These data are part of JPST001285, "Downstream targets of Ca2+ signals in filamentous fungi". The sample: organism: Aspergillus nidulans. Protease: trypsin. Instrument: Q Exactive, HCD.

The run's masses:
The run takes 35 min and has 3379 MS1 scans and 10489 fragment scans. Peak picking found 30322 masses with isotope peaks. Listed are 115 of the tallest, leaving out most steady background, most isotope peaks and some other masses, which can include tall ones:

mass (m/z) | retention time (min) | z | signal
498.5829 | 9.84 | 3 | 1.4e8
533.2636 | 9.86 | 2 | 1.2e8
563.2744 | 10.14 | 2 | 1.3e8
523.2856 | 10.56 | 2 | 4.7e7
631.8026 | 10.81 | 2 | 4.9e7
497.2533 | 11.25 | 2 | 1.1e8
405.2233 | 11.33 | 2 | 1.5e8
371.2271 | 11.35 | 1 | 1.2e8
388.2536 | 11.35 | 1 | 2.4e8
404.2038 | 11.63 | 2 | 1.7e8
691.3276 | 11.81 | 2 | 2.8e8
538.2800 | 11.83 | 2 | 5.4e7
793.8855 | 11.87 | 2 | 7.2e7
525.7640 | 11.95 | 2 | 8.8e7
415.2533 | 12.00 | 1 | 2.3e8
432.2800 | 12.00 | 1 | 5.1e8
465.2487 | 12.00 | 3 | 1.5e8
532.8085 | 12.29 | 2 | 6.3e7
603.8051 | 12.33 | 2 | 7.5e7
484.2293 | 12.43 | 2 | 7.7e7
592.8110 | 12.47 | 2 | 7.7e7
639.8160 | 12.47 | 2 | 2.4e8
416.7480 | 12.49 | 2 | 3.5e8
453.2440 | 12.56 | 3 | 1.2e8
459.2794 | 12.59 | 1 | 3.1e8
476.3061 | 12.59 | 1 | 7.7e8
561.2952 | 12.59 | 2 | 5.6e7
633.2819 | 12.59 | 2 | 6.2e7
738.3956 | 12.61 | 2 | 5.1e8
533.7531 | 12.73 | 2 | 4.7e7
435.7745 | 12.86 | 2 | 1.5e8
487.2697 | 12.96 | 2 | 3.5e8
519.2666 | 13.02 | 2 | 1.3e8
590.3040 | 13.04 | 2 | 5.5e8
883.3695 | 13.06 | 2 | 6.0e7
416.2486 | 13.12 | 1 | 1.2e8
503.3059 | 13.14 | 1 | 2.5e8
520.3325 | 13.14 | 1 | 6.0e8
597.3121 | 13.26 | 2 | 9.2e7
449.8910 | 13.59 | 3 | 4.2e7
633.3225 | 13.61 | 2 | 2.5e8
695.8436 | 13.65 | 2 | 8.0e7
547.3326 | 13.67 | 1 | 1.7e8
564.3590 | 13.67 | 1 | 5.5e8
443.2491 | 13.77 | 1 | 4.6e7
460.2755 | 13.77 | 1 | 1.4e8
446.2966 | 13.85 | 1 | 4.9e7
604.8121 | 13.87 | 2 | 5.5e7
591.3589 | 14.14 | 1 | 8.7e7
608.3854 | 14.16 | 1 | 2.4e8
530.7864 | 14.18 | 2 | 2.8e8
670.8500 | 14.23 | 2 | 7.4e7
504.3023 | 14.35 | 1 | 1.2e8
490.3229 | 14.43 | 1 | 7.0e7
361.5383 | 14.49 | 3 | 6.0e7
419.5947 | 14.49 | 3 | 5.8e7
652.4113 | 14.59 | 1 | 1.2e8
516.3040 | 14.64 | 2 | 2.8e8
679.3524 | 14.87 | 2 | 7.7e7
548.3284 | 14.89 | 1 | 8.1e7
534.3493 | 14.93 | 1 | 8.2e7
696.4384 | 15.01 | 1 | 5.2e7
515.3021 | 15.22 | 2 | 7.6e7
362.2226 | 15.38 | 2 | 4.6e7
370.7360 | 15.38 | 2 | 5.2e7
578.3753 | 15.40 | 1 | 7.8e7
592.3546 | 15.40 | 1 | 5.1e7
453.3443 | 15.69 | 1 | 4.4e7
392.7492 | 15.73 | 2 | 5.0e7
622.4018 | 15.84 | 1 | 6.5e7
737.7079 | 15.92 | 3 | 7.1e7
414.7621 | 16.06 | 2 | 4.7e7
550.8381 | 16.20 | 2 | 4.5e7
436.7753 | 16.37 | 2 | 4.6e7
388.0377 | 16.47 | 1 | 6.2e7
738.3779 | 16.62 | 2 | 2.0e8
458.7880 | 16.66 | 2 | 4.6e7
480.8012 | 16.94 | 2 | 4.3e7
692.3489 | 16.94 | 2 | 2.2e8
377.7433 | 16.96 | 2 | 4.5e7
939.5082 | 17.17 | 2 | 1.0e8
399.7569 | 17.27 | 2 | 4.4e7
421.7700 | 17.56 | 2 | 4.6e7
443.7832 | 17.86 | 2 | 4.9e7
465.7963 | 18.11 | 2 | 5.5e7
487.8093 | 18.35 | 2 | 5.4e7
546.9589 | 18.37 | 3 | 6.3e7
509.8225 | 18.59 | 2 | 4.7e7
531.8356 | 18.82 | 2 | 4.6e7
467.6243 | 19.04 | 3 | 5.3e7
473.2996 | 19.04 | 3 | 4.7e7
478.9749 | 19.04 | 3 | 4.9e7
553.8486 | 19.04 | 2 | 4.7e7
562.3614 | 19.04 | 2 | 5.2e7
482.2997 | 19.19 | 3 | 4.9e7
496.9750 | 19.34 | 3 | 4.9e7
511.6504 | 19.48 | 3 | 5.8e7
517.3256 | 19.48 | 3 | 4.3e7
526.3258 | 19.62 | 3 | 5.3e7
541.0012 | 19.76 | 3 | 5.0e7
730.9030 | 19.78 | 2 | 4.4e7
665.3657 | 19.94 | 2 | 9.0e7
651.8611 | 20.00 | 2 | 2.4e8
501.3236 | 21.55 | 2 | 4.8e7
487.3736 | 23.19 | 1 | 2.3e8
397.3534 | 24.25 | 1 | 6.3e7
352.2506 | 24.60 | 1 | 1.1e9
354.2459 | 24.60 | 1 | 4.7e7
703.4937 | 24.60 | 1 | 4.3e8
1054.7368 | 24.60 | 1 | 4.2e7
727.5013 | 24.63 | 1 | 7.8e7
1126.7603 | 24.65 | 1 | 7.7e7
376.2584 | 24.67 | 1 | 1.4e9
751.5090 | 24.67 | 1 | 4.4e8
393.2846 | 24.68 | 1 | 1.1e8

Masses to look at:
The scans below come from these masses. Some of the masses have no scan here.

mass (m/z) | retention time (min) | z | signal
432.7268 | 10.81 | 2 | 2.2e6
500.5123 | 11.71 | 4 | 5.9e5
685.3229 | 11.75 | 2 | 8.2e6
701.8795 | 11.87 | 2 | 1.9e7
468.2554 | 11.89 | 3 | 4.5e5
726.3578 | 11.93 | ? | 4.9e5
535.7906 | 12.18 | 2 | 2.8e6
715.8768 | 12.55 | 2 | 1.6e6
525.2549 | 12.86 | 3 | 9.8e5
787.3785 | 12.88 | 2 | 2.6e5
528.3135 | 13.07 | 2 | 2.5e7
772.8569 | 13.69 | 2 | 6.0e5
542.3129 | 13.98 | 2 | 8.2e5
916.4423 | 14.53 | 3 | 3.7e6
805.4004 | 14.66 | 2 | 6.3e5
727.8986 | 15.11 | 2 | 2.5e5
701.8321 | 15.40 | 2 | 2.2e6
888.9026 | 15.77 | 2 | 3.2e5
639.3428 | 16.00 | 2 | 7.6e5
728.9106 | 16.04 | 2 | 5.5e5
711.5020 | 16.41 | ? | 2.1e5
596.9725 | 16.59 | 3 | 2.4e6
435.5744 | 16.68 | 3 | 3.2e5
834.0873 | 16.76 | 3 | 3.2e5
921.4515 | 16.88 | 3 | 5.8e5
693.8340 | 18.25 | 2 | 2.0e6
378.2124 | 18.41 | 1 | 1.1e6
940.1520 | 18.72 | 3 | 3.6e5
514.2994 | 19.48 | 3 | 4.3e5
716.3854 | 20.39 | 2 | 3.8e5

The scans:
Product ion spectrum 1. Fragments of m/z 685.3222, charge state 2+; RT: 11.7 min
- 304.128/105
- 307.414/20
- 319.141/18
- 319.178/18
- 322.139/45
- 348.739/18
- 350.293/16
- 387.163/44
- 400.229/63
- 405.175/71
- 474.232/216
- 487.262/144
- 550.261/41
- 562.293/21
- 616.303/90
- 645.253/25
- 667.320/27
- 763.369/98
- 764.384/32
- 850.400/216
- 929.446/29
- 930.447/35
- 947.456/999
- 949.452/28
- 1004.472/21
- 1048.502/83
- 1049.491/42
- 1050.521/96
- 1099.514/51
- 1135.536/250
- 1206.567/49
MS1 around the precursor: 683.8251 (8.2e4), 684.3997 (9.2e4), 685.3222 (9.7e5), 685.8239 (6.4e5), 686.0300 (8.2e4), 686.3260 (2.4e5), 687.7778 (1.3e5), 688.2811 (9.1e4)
Fragment assignments:
304.128 b3-H2O
322.139 b3
400.229 y3
405.175 b4-H2O
474.232 y8²⁺
487.262 y4
616.303 y5
763.369 y6
850.400 y7
929.446 y8-H2O
947.456 y8
1048.502 y9
1135.536 y10
1206.567 y11
Ranked matches: {"YASTPSFESPQR": 0.99}

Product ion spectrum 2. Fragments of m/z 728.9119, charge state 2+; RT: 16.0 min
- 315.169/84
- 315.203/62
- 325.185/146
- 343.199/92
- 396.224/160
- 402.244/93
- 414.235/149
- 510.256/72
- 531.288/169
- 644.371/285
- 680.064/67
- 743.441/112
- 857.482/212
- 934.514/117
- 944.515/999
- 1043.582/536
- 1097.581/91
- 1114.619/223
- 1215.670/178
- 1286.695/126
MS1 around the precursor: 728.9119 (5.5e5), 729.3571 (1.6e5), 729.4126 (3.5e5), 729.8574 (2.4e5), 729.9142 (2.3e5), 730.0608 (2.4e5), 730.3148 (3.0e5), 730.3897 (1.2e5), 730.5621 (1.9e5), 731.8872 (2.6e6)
Fragment assignments:
315.203 a4
325.185 b4-H2O
343.199 b4
396.224 b5-H2O
402.244 y4
414.235 b5
531.288 y5
644.371 y6
743.441 y7
857.482 y8
944.515 y9
1043.582 y10
1097.581 y11-NH3
1114.619 y11
1215.670 y12
1286.695 y13
Ranked matches: {"AVATAVSNVIEAGVR": 0.99}

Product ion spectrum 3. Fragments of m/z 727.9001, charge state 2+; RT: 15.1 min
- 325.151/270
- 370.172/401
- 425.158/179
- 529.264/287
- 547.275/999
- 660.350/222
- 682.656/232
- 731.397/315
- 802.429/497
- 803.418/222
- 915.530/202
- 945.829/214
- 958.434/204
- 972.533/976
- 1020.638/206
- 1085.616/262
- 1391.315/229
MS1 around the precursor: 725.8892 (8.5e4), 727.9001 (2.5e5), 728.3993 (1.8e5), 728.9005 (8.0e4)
Fragment assignments:
370.172 b4
529.264 y5-H2O
547.275 y5
660.350 y6
731.397 y7
802.429 y8
915.530 y9
972.533 y10
1085.616 y11
Ranked matches: {"SPANLGLAALPTSDK": 0.90}

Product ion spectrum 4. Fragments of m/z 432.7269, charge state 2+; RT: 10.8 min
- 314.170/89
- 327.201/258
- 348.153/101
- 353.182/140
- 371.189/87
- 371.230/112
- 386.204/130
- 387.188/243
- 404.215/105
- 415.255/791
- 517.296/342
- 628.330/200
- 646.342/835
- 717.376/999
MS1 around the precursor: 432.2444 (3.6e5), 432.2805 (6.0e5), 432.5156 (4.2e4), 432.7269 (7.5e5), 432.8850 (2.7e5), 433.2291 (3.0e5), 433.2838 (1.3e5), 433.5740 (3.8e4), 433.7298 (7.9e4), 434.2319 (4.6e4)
Fragment assignments:
314.170 AEL internal
348.153 b3
353.182 ELQ-H2O internal
371.189 ELQ internal
386.204 y3-H2O
387.188 y3-NH3
404.215 y3
517.296 y4
628.330 y5-H2O
646.342 y5
717.376 y6
Ranked matches: {"FAELQEK": 0.98}

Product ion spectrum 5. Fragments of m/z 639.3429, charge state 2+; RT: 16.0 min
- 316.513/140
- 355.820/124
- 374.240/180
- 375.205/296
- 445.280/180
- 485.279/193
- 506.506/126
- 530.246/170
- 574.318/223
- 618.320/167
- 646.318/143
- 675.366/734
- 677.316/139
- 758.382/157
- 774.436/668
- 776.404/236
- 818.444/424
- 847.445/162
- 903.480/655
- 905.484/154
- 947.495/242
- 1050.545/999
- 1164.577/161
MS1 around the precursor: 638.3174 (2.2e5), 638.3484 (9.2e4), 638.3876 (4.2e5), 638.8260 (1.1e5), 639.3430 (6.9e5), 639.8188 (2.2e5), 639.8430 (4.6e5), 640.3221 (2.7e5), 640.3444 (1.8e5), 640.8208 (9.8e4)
Fragment assignments:
374.240 y3
375.205 b3
445.280 y4
574.318 y5
675.366 y6
774.436 y7
903.480 y8
1050.545 y9
Ranked matches: {"NLFEVTEAVQK": 0.99}

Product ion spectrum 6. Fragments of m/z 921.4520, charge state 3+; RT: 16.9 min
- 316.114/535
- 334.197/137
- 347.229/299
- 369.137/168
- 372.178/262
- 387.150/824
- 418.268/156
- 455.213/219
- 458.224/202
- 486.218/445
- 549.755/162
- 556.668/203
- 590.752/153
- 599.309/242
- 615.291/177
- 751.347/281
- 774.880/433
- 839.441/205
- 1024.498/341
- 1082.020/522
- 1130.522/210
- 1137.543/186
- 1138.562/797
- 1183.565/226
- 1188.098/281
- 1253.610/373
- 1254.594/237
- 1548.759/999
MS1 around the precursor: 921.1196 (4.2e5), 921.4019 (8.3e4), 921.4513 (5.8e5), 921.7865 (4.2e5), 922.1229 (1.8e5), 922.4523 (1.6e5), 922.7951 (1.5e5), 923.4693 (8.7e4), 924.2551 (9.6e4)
Fragment assignments:
316.114 b3
347.229 y3
369.137 b4-H2O
372.178 IEE internal
387.150 b4
418.268 y4
458.224 a5
486.218 b5
599.309 b6
774.880 y14²⁺
1024.498 y9
1082.020 y19²⁺
1138.562 y20²⁺
1188.098 y21²⁺
1548.759 y14
Ranked matches: {"GEEAVIEEIDKPQADIDSQFEATVK selected as M+1": 0.90}

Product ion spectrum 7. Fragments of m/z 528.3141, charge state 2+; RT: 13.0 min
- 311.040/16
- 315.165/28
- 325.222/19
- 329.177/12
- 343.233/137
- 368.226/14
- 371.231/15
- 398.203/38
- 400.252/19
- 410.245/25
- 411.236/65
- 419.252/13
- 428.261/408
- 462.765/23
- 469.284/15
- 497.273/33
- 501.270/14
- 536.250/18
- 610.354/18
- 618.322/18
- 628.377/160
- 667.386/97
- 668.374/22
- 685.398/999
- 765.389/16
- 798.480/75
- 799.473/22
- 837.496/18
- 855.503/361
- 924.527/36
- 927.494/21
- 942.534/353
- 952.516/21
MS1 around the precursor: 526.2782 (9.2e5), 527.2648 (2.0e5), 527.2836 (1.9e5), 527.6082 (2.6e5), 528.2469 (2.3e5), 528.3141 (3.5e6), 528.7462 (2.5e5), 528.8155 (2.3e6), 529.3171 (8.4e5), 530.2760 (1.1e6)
Fragment assignments:
315.165 SGIG internal
343.233 a4
371.231 b4
411.236 y4-NH3
419.252 y9-H2O²⁺
428.261 y4
462.765 y10-H2O²⁺
610.354 b7-H2O
667.386 y7-H2O
668.374 y7-NH3
685.398 y7
798.480 y8
837.496 y9-H2O
855.503 y9
924.527 y10-H2O
942.534 y10
Ranked matches: {"ISGIGTVPVGR": 0.99}

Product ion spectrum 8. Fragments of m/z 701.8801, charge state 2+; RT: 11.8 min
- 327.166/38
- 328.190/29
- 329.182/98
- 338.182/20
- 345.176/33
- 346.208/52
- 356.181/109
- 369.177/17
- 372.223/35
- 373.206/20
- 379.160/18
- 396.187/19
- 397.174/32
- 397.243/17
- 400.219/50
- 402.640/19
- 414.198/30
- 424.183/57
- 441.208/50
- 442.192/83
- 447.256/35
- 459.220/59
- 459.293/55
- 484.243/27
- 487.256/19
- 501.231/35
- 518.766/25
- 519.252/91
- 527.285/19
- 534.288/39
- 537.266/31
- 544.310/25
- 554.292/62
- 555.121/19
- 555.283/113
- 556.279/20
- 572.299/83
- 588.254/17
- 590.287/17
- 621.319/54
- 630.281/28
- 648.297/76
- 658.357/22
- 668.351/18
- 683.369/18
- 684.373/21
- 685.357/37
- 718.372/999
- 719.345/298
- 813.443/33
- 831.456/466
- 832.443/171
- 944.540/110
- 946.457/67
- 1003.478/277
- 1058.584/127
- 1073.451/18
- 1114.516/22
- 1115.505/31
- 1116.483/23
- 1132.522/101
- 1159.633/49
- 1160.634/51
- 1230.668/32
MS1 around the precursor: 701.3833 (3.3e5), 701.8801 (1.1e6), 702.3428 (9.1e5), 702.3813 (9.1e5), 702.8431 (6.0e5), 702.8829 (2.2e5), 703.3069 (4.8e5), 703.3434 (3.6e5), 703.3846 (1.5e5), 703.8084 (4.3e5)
Fragment assignments:
327.166 b4-H2O
329.182 y4-NH3
345.176 b4
346.208 y4
400.219 ATNI internal
441.208 b5-H2O
442.192 b5-NH3
447.256 y5
459.220 b5
501.231 PSSTGA internal
534.288 y6
544.310 a6
554.292 b6-H2O
572.299 b6
621.319 y7
718.372 y8
813.443 y9-H2O
831.456 y9
944.540 y10
1058.584 y11
1159.633 y12
1160.634 y12 isotope
1230.668 y13
Ranked matches: {"TAATNIIPSSTGAAK": 0.99}

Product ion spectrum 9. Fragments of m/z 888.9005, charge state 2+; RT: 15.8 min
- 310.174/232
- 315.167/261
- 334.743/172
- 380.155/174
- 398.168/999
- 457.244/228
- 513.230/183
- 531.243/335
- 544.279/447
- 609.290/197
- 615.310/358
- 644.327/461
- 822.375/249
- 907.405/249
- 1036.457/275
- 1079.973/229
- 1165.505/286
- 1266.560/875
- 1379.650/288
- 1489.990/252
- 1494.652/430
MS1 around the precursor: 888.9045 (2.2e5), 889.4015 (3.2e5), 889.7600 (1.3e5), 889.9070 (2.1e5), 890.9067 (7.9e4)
Fragment assignments:
310.174 y2
380.155 b4-H2O
398.168 b4
457.244 y3
544.279 y4
615.310 y5
907.405 y7
1036.457 y8
1165.505 y9
1266.560 y10
1379.650 y11
1494.652 y12
Ranked matches: {"NPADITEEEYASFYK": 0.99}

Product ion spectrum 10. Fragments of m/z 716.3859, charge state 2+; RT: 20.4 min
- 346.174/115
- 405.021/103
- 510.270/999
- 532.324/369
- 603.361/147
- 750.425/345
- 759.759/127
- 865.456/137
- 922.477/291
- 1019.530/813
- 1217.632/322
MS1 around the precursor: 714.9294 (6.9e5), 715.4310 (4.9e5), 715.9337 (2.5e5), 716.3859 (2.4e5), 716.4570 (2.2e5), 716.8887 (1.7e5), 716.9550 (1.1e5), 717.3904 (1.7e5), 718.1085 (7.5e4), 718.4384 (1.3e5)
Fragment assignments:
510.270 y9²⁺
532.324 y4
603.361 y5
750.425 y6
865.456 y7
922.477 y8
1019.530 y9
1217.632 y11
Ranked matches: {"TIPTPGDFAPLFR": 0.99}

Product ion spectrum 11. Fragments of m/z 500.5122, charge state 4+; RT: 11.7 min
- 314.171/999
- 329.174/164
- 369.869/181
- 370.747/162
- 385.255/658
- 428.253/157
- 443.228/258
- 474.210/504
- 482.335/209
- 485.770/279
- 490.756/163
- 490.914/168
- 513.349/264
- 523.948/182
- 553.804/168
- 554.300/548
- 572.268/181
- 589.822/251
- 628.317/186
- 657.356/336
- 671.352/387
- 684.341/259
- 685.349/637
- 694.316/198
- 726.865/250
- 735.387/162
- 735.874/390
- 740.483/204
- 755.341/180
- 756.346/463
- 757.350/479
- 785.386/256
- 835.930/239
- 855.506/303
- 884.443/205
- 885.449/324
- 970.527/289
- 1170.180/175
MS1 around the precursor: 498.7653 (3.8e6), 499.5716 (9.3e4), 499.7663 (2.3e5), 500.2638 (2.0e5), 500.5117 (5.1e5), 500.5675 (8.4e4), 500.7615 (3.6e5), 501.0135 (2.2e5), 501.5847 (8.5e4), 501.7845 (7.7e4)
Fragment assignments:
369.869 y10³⁺
370.747 y7²⁺
385.255 y3
428.253 y8²⁺
485.770 y9²⁺
490.914 y13³⁺
513.349 y4
523.948 y14³⁺
554.300 y10²⁺
589.822 y11²⁺
671.352 y12²⁺
694.316 b13²⁺
726.865 y13-H2O²⁺
735.874 y13²⁺
740.483 y7
835.930 y15²⁺
855.506 y8
885.449 y16²⁺
970.527 y9
Ranked matches: {"TQVTVEYAHDN(+0.98)GAVKPLR": 0.99}

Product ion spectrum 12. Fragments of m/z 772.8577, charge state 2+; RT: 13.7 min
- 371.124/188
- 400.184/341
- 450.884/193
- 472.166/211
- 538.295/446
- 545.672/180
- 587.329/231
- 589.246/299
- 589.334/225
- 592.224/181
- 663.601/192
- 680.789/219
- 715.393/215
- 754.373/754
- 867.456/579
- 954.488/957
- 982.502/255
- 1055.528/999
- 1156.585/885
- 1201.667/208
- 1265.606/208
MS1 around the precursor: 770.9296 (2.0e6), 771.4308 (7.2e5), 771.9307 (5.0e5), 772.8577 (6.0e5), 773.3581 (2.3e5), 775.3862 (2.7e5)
Fragment assignments:
371.124 b4-H2O
472.166 b5-H2O
538.295 y4
754.373 y6
867.456 y7
954.488 y8
1055.528 y9
1156.585 y10
Ranked matches: {"SGDETTSLTDYVTR": 0.90}

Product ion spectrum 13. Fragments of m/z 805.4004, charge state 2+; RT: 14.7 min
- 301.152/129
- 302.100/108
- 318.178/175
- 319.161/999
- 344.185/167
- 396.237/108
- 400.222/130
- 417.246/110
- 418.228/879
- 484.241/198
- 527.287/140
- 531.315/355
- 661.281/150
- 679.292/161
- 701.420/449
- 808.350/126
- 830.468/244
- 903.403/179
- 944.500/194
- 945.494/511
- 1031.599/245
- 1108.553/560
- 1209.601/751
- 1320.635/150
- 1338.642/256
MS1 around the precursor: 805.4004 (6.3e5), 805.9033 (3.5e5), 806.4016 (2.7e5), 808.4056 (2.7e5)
Fragment assignments:
301.152 y3-H2O
302.100 DEG internal
319.161 y3
344.185 TIE internal
400.222 y4-H2O
418.228 y4
484.241 b5-H2O
531.315 y5
701.420 y7
830.468 y8
945.494 y9
1108.553 y10
1209.601 y11
1320.635 y12-H2O
1338.642 y12
Ranked matches: {"GTIETYDEGLIVN(+0.98)GK": 0.80}

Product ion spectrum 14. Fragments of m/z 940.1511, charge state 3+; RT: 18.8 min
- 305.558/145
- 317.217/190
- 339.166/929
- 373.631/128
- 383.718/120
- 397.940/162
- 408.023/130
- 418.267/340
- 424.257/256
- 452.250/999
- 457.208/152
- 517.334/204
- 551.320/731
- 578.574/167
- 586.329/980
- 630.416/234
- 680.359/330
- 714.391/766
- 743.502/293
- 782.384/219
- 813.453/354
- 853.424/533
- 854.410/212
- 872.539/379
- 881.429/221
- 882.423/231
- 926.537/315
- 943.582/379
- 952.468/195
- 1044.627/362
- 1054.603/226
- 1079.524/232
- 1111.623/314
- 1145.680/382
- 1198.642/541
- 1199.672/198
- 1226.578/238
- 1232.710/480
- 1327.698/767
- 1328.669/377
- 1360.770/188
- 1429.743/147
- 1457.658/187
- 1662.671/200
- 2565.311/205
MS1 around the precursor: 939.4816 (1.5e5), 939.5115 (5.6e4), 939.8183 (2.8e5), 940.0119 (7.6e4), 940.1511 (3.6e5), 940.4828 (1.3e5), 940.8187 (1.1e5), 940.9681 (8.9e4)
Fragment assignments:
317.217 y3
418.267 y4
517.334 y5
630.416 y6
743.502 y7
782.384 b7
853.424 b8
872.539 y8
943.582 y9
1044.627 y10
1079.524 b10
1145.680 y11
1226.578 b11
1232.710 y12
1360.770 y13
2565.311 y24-NH3
Ranked matches: {"YAPIHAEAPEFTEQSTTAEILVTGIK selected as M+2": 0.99}

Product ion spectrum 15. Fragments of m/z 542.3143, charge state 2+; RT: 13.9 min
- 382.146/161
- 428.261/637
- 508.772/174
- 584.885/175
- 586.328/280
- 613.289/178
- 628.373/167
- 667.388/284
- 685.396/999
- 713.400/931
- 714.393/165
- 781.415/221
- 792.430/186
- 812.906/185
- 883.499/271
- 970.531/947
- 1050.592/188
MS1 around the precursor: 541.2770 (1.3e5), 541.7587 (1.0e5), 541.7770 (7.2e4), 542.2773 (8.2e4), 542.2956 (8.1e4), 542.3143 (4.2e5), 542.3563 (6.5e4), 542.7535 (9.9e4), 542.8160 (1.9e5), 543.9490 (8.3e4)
Fragment assignments: none
Ranked matches: not identified

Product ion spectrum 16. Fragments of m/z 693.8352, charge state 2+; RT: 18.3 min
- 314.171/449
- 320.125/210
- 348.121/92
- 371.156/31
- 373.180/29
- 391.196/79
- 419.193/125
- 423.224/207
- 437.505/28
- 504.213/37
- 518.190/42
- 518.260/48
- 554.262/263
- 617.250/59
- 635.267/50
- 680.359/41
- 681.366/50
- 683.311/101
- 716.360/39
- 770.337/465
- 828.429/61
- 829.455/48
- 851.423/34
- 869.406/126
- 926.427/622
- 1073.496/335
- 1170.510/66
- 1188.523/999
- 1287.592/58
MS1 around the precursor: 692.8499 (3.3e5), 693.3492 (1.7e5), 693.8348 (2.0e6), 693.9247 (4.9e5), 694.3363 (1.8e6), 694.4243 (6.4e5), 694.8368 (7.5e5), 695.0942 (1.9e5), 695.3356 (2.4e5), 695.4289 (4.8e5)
Fragment assignments:
314.171 b3
320.125 DFG internal
348.121 SEM internal
391.196 FGVS internal
419.193 VDFG internal
423.224 y3
518.260 b5
554.262 y4
683.311 y5
770.337 y6
869.406 y7
926.427 y8
1073.496 y9
1170.510 y10-H2O
1188.523 y10
1287.592 y11
Ranked matches: {"VVDFGVSEMFEK": 0.99}

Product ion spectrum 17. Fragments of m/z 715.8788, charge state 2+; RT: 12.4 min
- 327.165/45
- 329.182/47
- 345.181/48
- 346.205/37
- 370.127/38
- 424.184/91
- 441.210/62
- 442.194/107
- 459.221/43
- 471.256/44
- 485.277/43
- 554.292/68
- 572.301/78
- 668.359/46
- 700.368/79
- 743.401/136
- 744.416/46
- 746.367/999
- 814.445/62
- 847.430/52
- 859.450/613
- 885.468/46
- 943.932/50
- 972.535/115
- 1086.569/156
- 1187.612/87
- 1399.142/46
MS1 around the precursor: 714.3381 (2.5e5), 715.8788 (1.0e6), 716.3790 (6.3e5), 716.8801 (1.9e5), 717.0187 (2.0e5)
Fragment assignments:
327.165 b4-H2O
329.182 y4-NH3
345.181 b4
346.205 y4
441.210 b5-H2O
442.194 b5-NH3
459.221 b5
554.292 b6-H2O
572.301 b6
668.359 b7-NH3
746.367 y8
859.450 y9
972.535 y10
1086.569 y11
1187.612 y12
Ranked matches: {"TAATNIIPS(+27.99)STGAAK": 0.15, "TAATNIIPSS(+27.99)TGAAK": 0.15, "TAATNIIPSST(+27.99)GAAK": 0.10}
Too few site-determining ions to place the modification firmly.

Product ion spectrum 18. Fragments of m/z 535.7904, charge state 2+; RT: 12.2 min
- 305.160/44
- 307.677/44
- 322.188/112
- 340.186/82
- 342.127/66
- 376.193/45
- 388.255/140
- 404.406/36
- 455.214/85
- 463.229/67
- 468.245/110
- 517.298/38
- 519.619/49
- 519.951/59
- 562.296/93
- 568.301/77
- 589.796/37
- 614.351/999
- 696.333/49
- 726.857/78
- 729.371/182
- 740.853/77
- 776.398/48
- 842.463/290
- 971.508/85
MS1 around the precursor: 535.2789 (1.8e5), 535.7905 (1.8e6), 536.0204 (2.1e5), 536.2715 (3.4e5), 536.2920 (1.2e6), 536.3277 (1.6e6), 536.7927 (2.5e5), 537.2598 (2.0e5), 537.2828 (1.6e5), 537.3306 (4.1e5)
Fragment assignments:
307.677 y5²⁺
340.186 PEI internal
342.127 DPE internal
388.255 y3
455.214 IDPE internal
468.245 PEIQ internal
517.298 y4
614.351 y5
729.371 y6
842.463 y7
Ranked matches: {"LDIDPEIQK": 0.99}

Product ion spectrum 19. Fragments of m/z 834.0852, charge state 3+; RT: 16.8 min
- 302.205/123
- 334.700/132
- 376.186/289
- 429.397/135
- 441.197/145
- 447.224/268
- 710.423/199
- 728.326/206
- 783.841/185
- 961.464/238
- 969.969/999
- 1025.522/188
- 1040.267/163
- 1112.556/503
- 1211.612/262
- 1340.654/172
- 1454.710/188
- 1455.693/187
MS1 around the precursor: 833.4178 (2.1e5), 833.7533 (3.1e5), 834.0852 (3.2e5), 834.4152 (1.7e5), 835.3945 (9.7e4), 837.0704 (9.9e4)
Fragment assignments:
376.186 b3
447.224 b4
710.423 y6
961.464 y18-NH3²⁺
969.969 y18²⁺
1025.522 y9
1112.556 y10
1211.612 y11
1340.654 y12
1454.710 y13
1455.693 b14-H2O
Ranked matches: {"FEVALPSATQNEVSGEEAEHLIK selected as M+2": 0.90}

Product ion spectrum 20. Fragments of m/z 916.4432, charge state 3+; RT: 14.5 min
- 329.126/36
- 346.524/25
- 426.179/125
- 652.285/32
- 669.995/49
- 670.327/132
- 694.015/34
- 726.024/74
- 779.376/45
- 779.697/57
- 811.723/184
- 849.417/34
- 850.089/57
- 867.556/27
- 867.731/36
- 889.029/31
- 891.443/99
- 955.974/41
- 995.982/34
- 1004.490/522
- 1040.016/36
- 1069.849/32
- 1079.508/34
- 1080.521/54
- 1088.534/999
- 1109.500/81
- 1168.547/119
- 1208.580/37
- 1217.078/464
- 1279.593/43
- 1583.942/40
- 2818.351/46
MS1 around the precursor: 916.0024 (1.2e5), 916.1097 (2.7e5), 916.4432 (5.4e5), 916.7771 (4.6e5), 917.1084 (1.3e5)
Fragment assignments:
329.126 C(+57.02)PA internal
426.179 PC(+57.02)PA internal
811.723 y23³⁺
849.417 y24³⁺
891.443 y17²⁺
955.974 y18²⁺
995.982 y19-NH3²⁺
1004.490 y19²⁺
1040.016 y20²⁺
1088.534 y21²⁺
1109.500 b11
1168.547 y22²⁺
1208.580 y23-NH3²⁺
1217.078 y23²⁺
Ranked matches: {"EALPC(+57.02)PAPESGESGSAYSSILNRPTR selected as M+1": 0.90}

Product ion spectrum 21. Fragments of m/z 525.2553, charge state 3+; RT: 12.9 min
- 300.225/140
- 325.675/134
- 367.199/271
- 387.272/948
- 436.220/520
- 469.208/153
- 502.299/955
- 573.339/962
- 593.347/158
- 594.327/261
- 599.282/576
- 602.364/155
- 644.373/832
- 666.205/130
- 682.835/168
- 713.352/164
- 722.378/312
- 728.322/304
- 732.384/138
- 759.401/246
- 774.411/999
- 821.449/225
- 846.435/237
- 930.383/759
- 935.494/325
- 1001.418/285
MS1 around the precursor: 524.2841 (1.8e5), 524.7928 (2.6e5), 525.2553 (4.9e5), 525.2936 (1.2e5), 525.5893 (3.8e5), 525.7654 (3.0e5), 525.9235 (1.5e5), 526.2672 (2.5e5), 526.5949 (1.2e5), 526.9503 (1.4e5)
Fragment assignments:
387.272 y3
436.220 b4
502.299 y4
573.339 y5
599.282 b5
644.373 y6
728.322 b6
759.401 y7
846.435 y8
930.383 b8
1001.418 b9
Ranked matches: {"KGSYYESDAADLVR": 0.99}

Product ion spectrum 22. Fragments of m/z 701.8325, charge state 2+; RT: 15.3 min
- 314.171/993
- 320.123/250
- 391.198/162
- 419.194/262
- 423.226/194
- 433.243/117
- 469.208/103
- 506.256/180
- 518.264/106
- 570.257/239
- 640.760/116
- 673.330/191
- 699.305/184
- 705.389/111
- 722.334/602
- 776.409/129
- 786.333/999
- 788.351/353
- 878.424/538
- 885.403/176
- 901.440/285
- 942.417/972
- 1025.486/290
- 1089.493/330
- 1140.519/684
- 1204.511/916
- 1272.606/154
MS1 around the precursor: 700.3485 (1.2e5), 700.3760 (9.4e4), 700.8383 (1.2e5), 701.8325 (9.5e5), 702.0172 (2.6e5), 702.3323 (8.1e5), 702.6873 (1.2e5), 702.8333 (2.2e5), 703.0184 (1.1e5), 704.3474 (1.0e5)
Relative to scan 16, the neutral mass is about 15.99 Da heavier. Shared peaks include scan 16's b3, b5 and y3. Shifted by that mass: scan 16's y4 to 570.257, y5 to 699.305, y6 to 786.333, y7 to 885.403, y8 to 942.417.
Fragment assignments:
314.171 b3
320.123 DFG internal
391.198 FGVS internal
419.194 VDFG internal
423.226 y3
518.264 b5
570.257 y4
699.305 y5
722.334 y6-CH4SO
786.333 y6
878.424 y8-CH4SO
885.403 y7
942.417 y8
1089.493 y9
1140.519 y10-CH4SO
1204.511 y10
Ranked matches: {"VVDFGVSEM(+15.99)FEK": 0.99}

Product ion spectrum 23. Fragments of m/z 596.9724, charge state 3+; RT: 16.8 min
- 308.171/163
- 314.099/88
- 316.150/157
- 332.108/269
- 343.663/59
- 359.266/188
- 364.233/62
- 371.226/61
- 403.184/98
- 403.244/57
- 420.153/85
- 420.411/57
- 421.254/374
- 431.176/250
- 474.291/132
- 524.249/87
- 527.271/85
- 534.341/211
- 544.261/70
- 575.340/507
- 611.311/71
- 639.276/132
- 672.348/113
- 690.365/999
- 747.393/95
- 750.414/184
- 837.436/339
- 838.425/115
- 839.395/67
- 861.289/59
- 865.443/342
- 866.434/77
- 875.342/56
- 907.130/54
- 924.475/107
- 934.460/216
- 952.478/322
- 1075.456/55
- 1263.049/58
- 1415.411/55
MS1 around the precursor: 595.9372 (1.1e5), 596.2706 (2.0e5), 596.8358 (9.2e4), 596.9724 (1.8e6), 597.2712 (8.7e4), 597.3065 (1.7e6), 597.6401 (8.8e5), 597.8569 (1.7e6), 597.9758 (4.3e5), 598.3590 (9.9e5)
Fragment assignments:
308.171 IH(+57.02) internal
314.099 TDD-H2O internal
316.150 TDV internal
332.108 TDD internal
359.266 y3
403.244 b3-H2O
421.254 b3
431.176 DTDV internal
474.291 y4
524.249 H(+57.02)LTD internal
534.341 b4
575.340 y5
672.348 y6-H2O
690.365 y6
750.414 b6
837.436 y7
838.425 y14²⁺
865.443 b7
924.475 y8
934.460 b8-H2O
952.478 b8
Ranked matches: {"IIH(+57.02)LTDDSFDTDVLK": 0.70}

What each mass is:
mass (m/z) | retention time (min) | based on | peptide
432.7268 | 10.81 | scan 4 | FAELQEK
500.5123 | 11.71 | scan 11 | TQVTVEYAHDN(+0.98)GAVKPLR
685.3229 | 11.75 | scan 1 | YASTPSFESPQR
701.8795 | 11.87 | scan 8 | TAATNIIPSSTGAAK
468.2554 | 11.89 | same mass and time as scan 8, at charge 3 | TAATNIIPSSTGAAK
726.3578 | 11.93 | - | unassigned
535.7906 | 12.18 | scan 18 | LDIDPEIQK
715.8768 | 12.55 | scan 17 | TAATNIIPS(+27.99)STGAAK (only a guess)
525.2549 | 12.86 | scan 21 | KGSYYESDAADLVR
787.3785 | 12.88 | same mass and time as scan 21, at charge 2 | KGSYYESDAADLVR
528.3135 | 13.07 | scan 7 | ISGIGTVPVGR
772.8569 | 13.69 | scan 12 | SGDETTSLTDYVTR
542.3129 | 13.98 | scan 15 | unassigned
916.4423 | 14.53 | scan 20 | EALPC(+57.02)PAPESGESGSAYSSILNRPTR selected as M+1
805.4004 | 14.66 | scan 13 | GTIETYDEGLIVN(+0.98)GK (uncertain)
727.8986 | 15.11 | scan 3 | SPANLGLAALPTSDK
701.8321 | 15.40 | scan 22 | VVDFGVSEM(+15.99)FEK
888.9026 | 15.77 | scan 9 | NPADITEEEYASFYK
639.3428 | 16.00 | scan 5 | NLFEVTEAVQK
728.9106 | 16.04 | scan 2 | AVATAVSNVIEAGVR
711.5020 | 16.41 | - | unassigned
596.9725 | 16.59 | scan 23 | IIH(+57.02)LTDDSFDTDVLK (uncertain)
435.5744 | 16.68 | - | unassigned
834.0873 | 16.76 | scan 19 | FEVALPSATQNEVSGEEAEHLIK selected as M+2
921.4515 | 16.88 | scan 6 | GEEAVIEEIDKPQADIDSQFEATVK selected as M+1
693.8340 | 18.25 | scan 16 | VVDFGVSEMFEK
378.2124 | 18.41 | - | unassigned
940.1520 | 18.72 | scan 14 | YAPIHAEAPEFTEQSTTAEILVTGIK selected as M+2
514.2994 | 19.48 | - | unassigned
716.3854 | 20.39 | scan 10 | TIPTPGDFAPLFR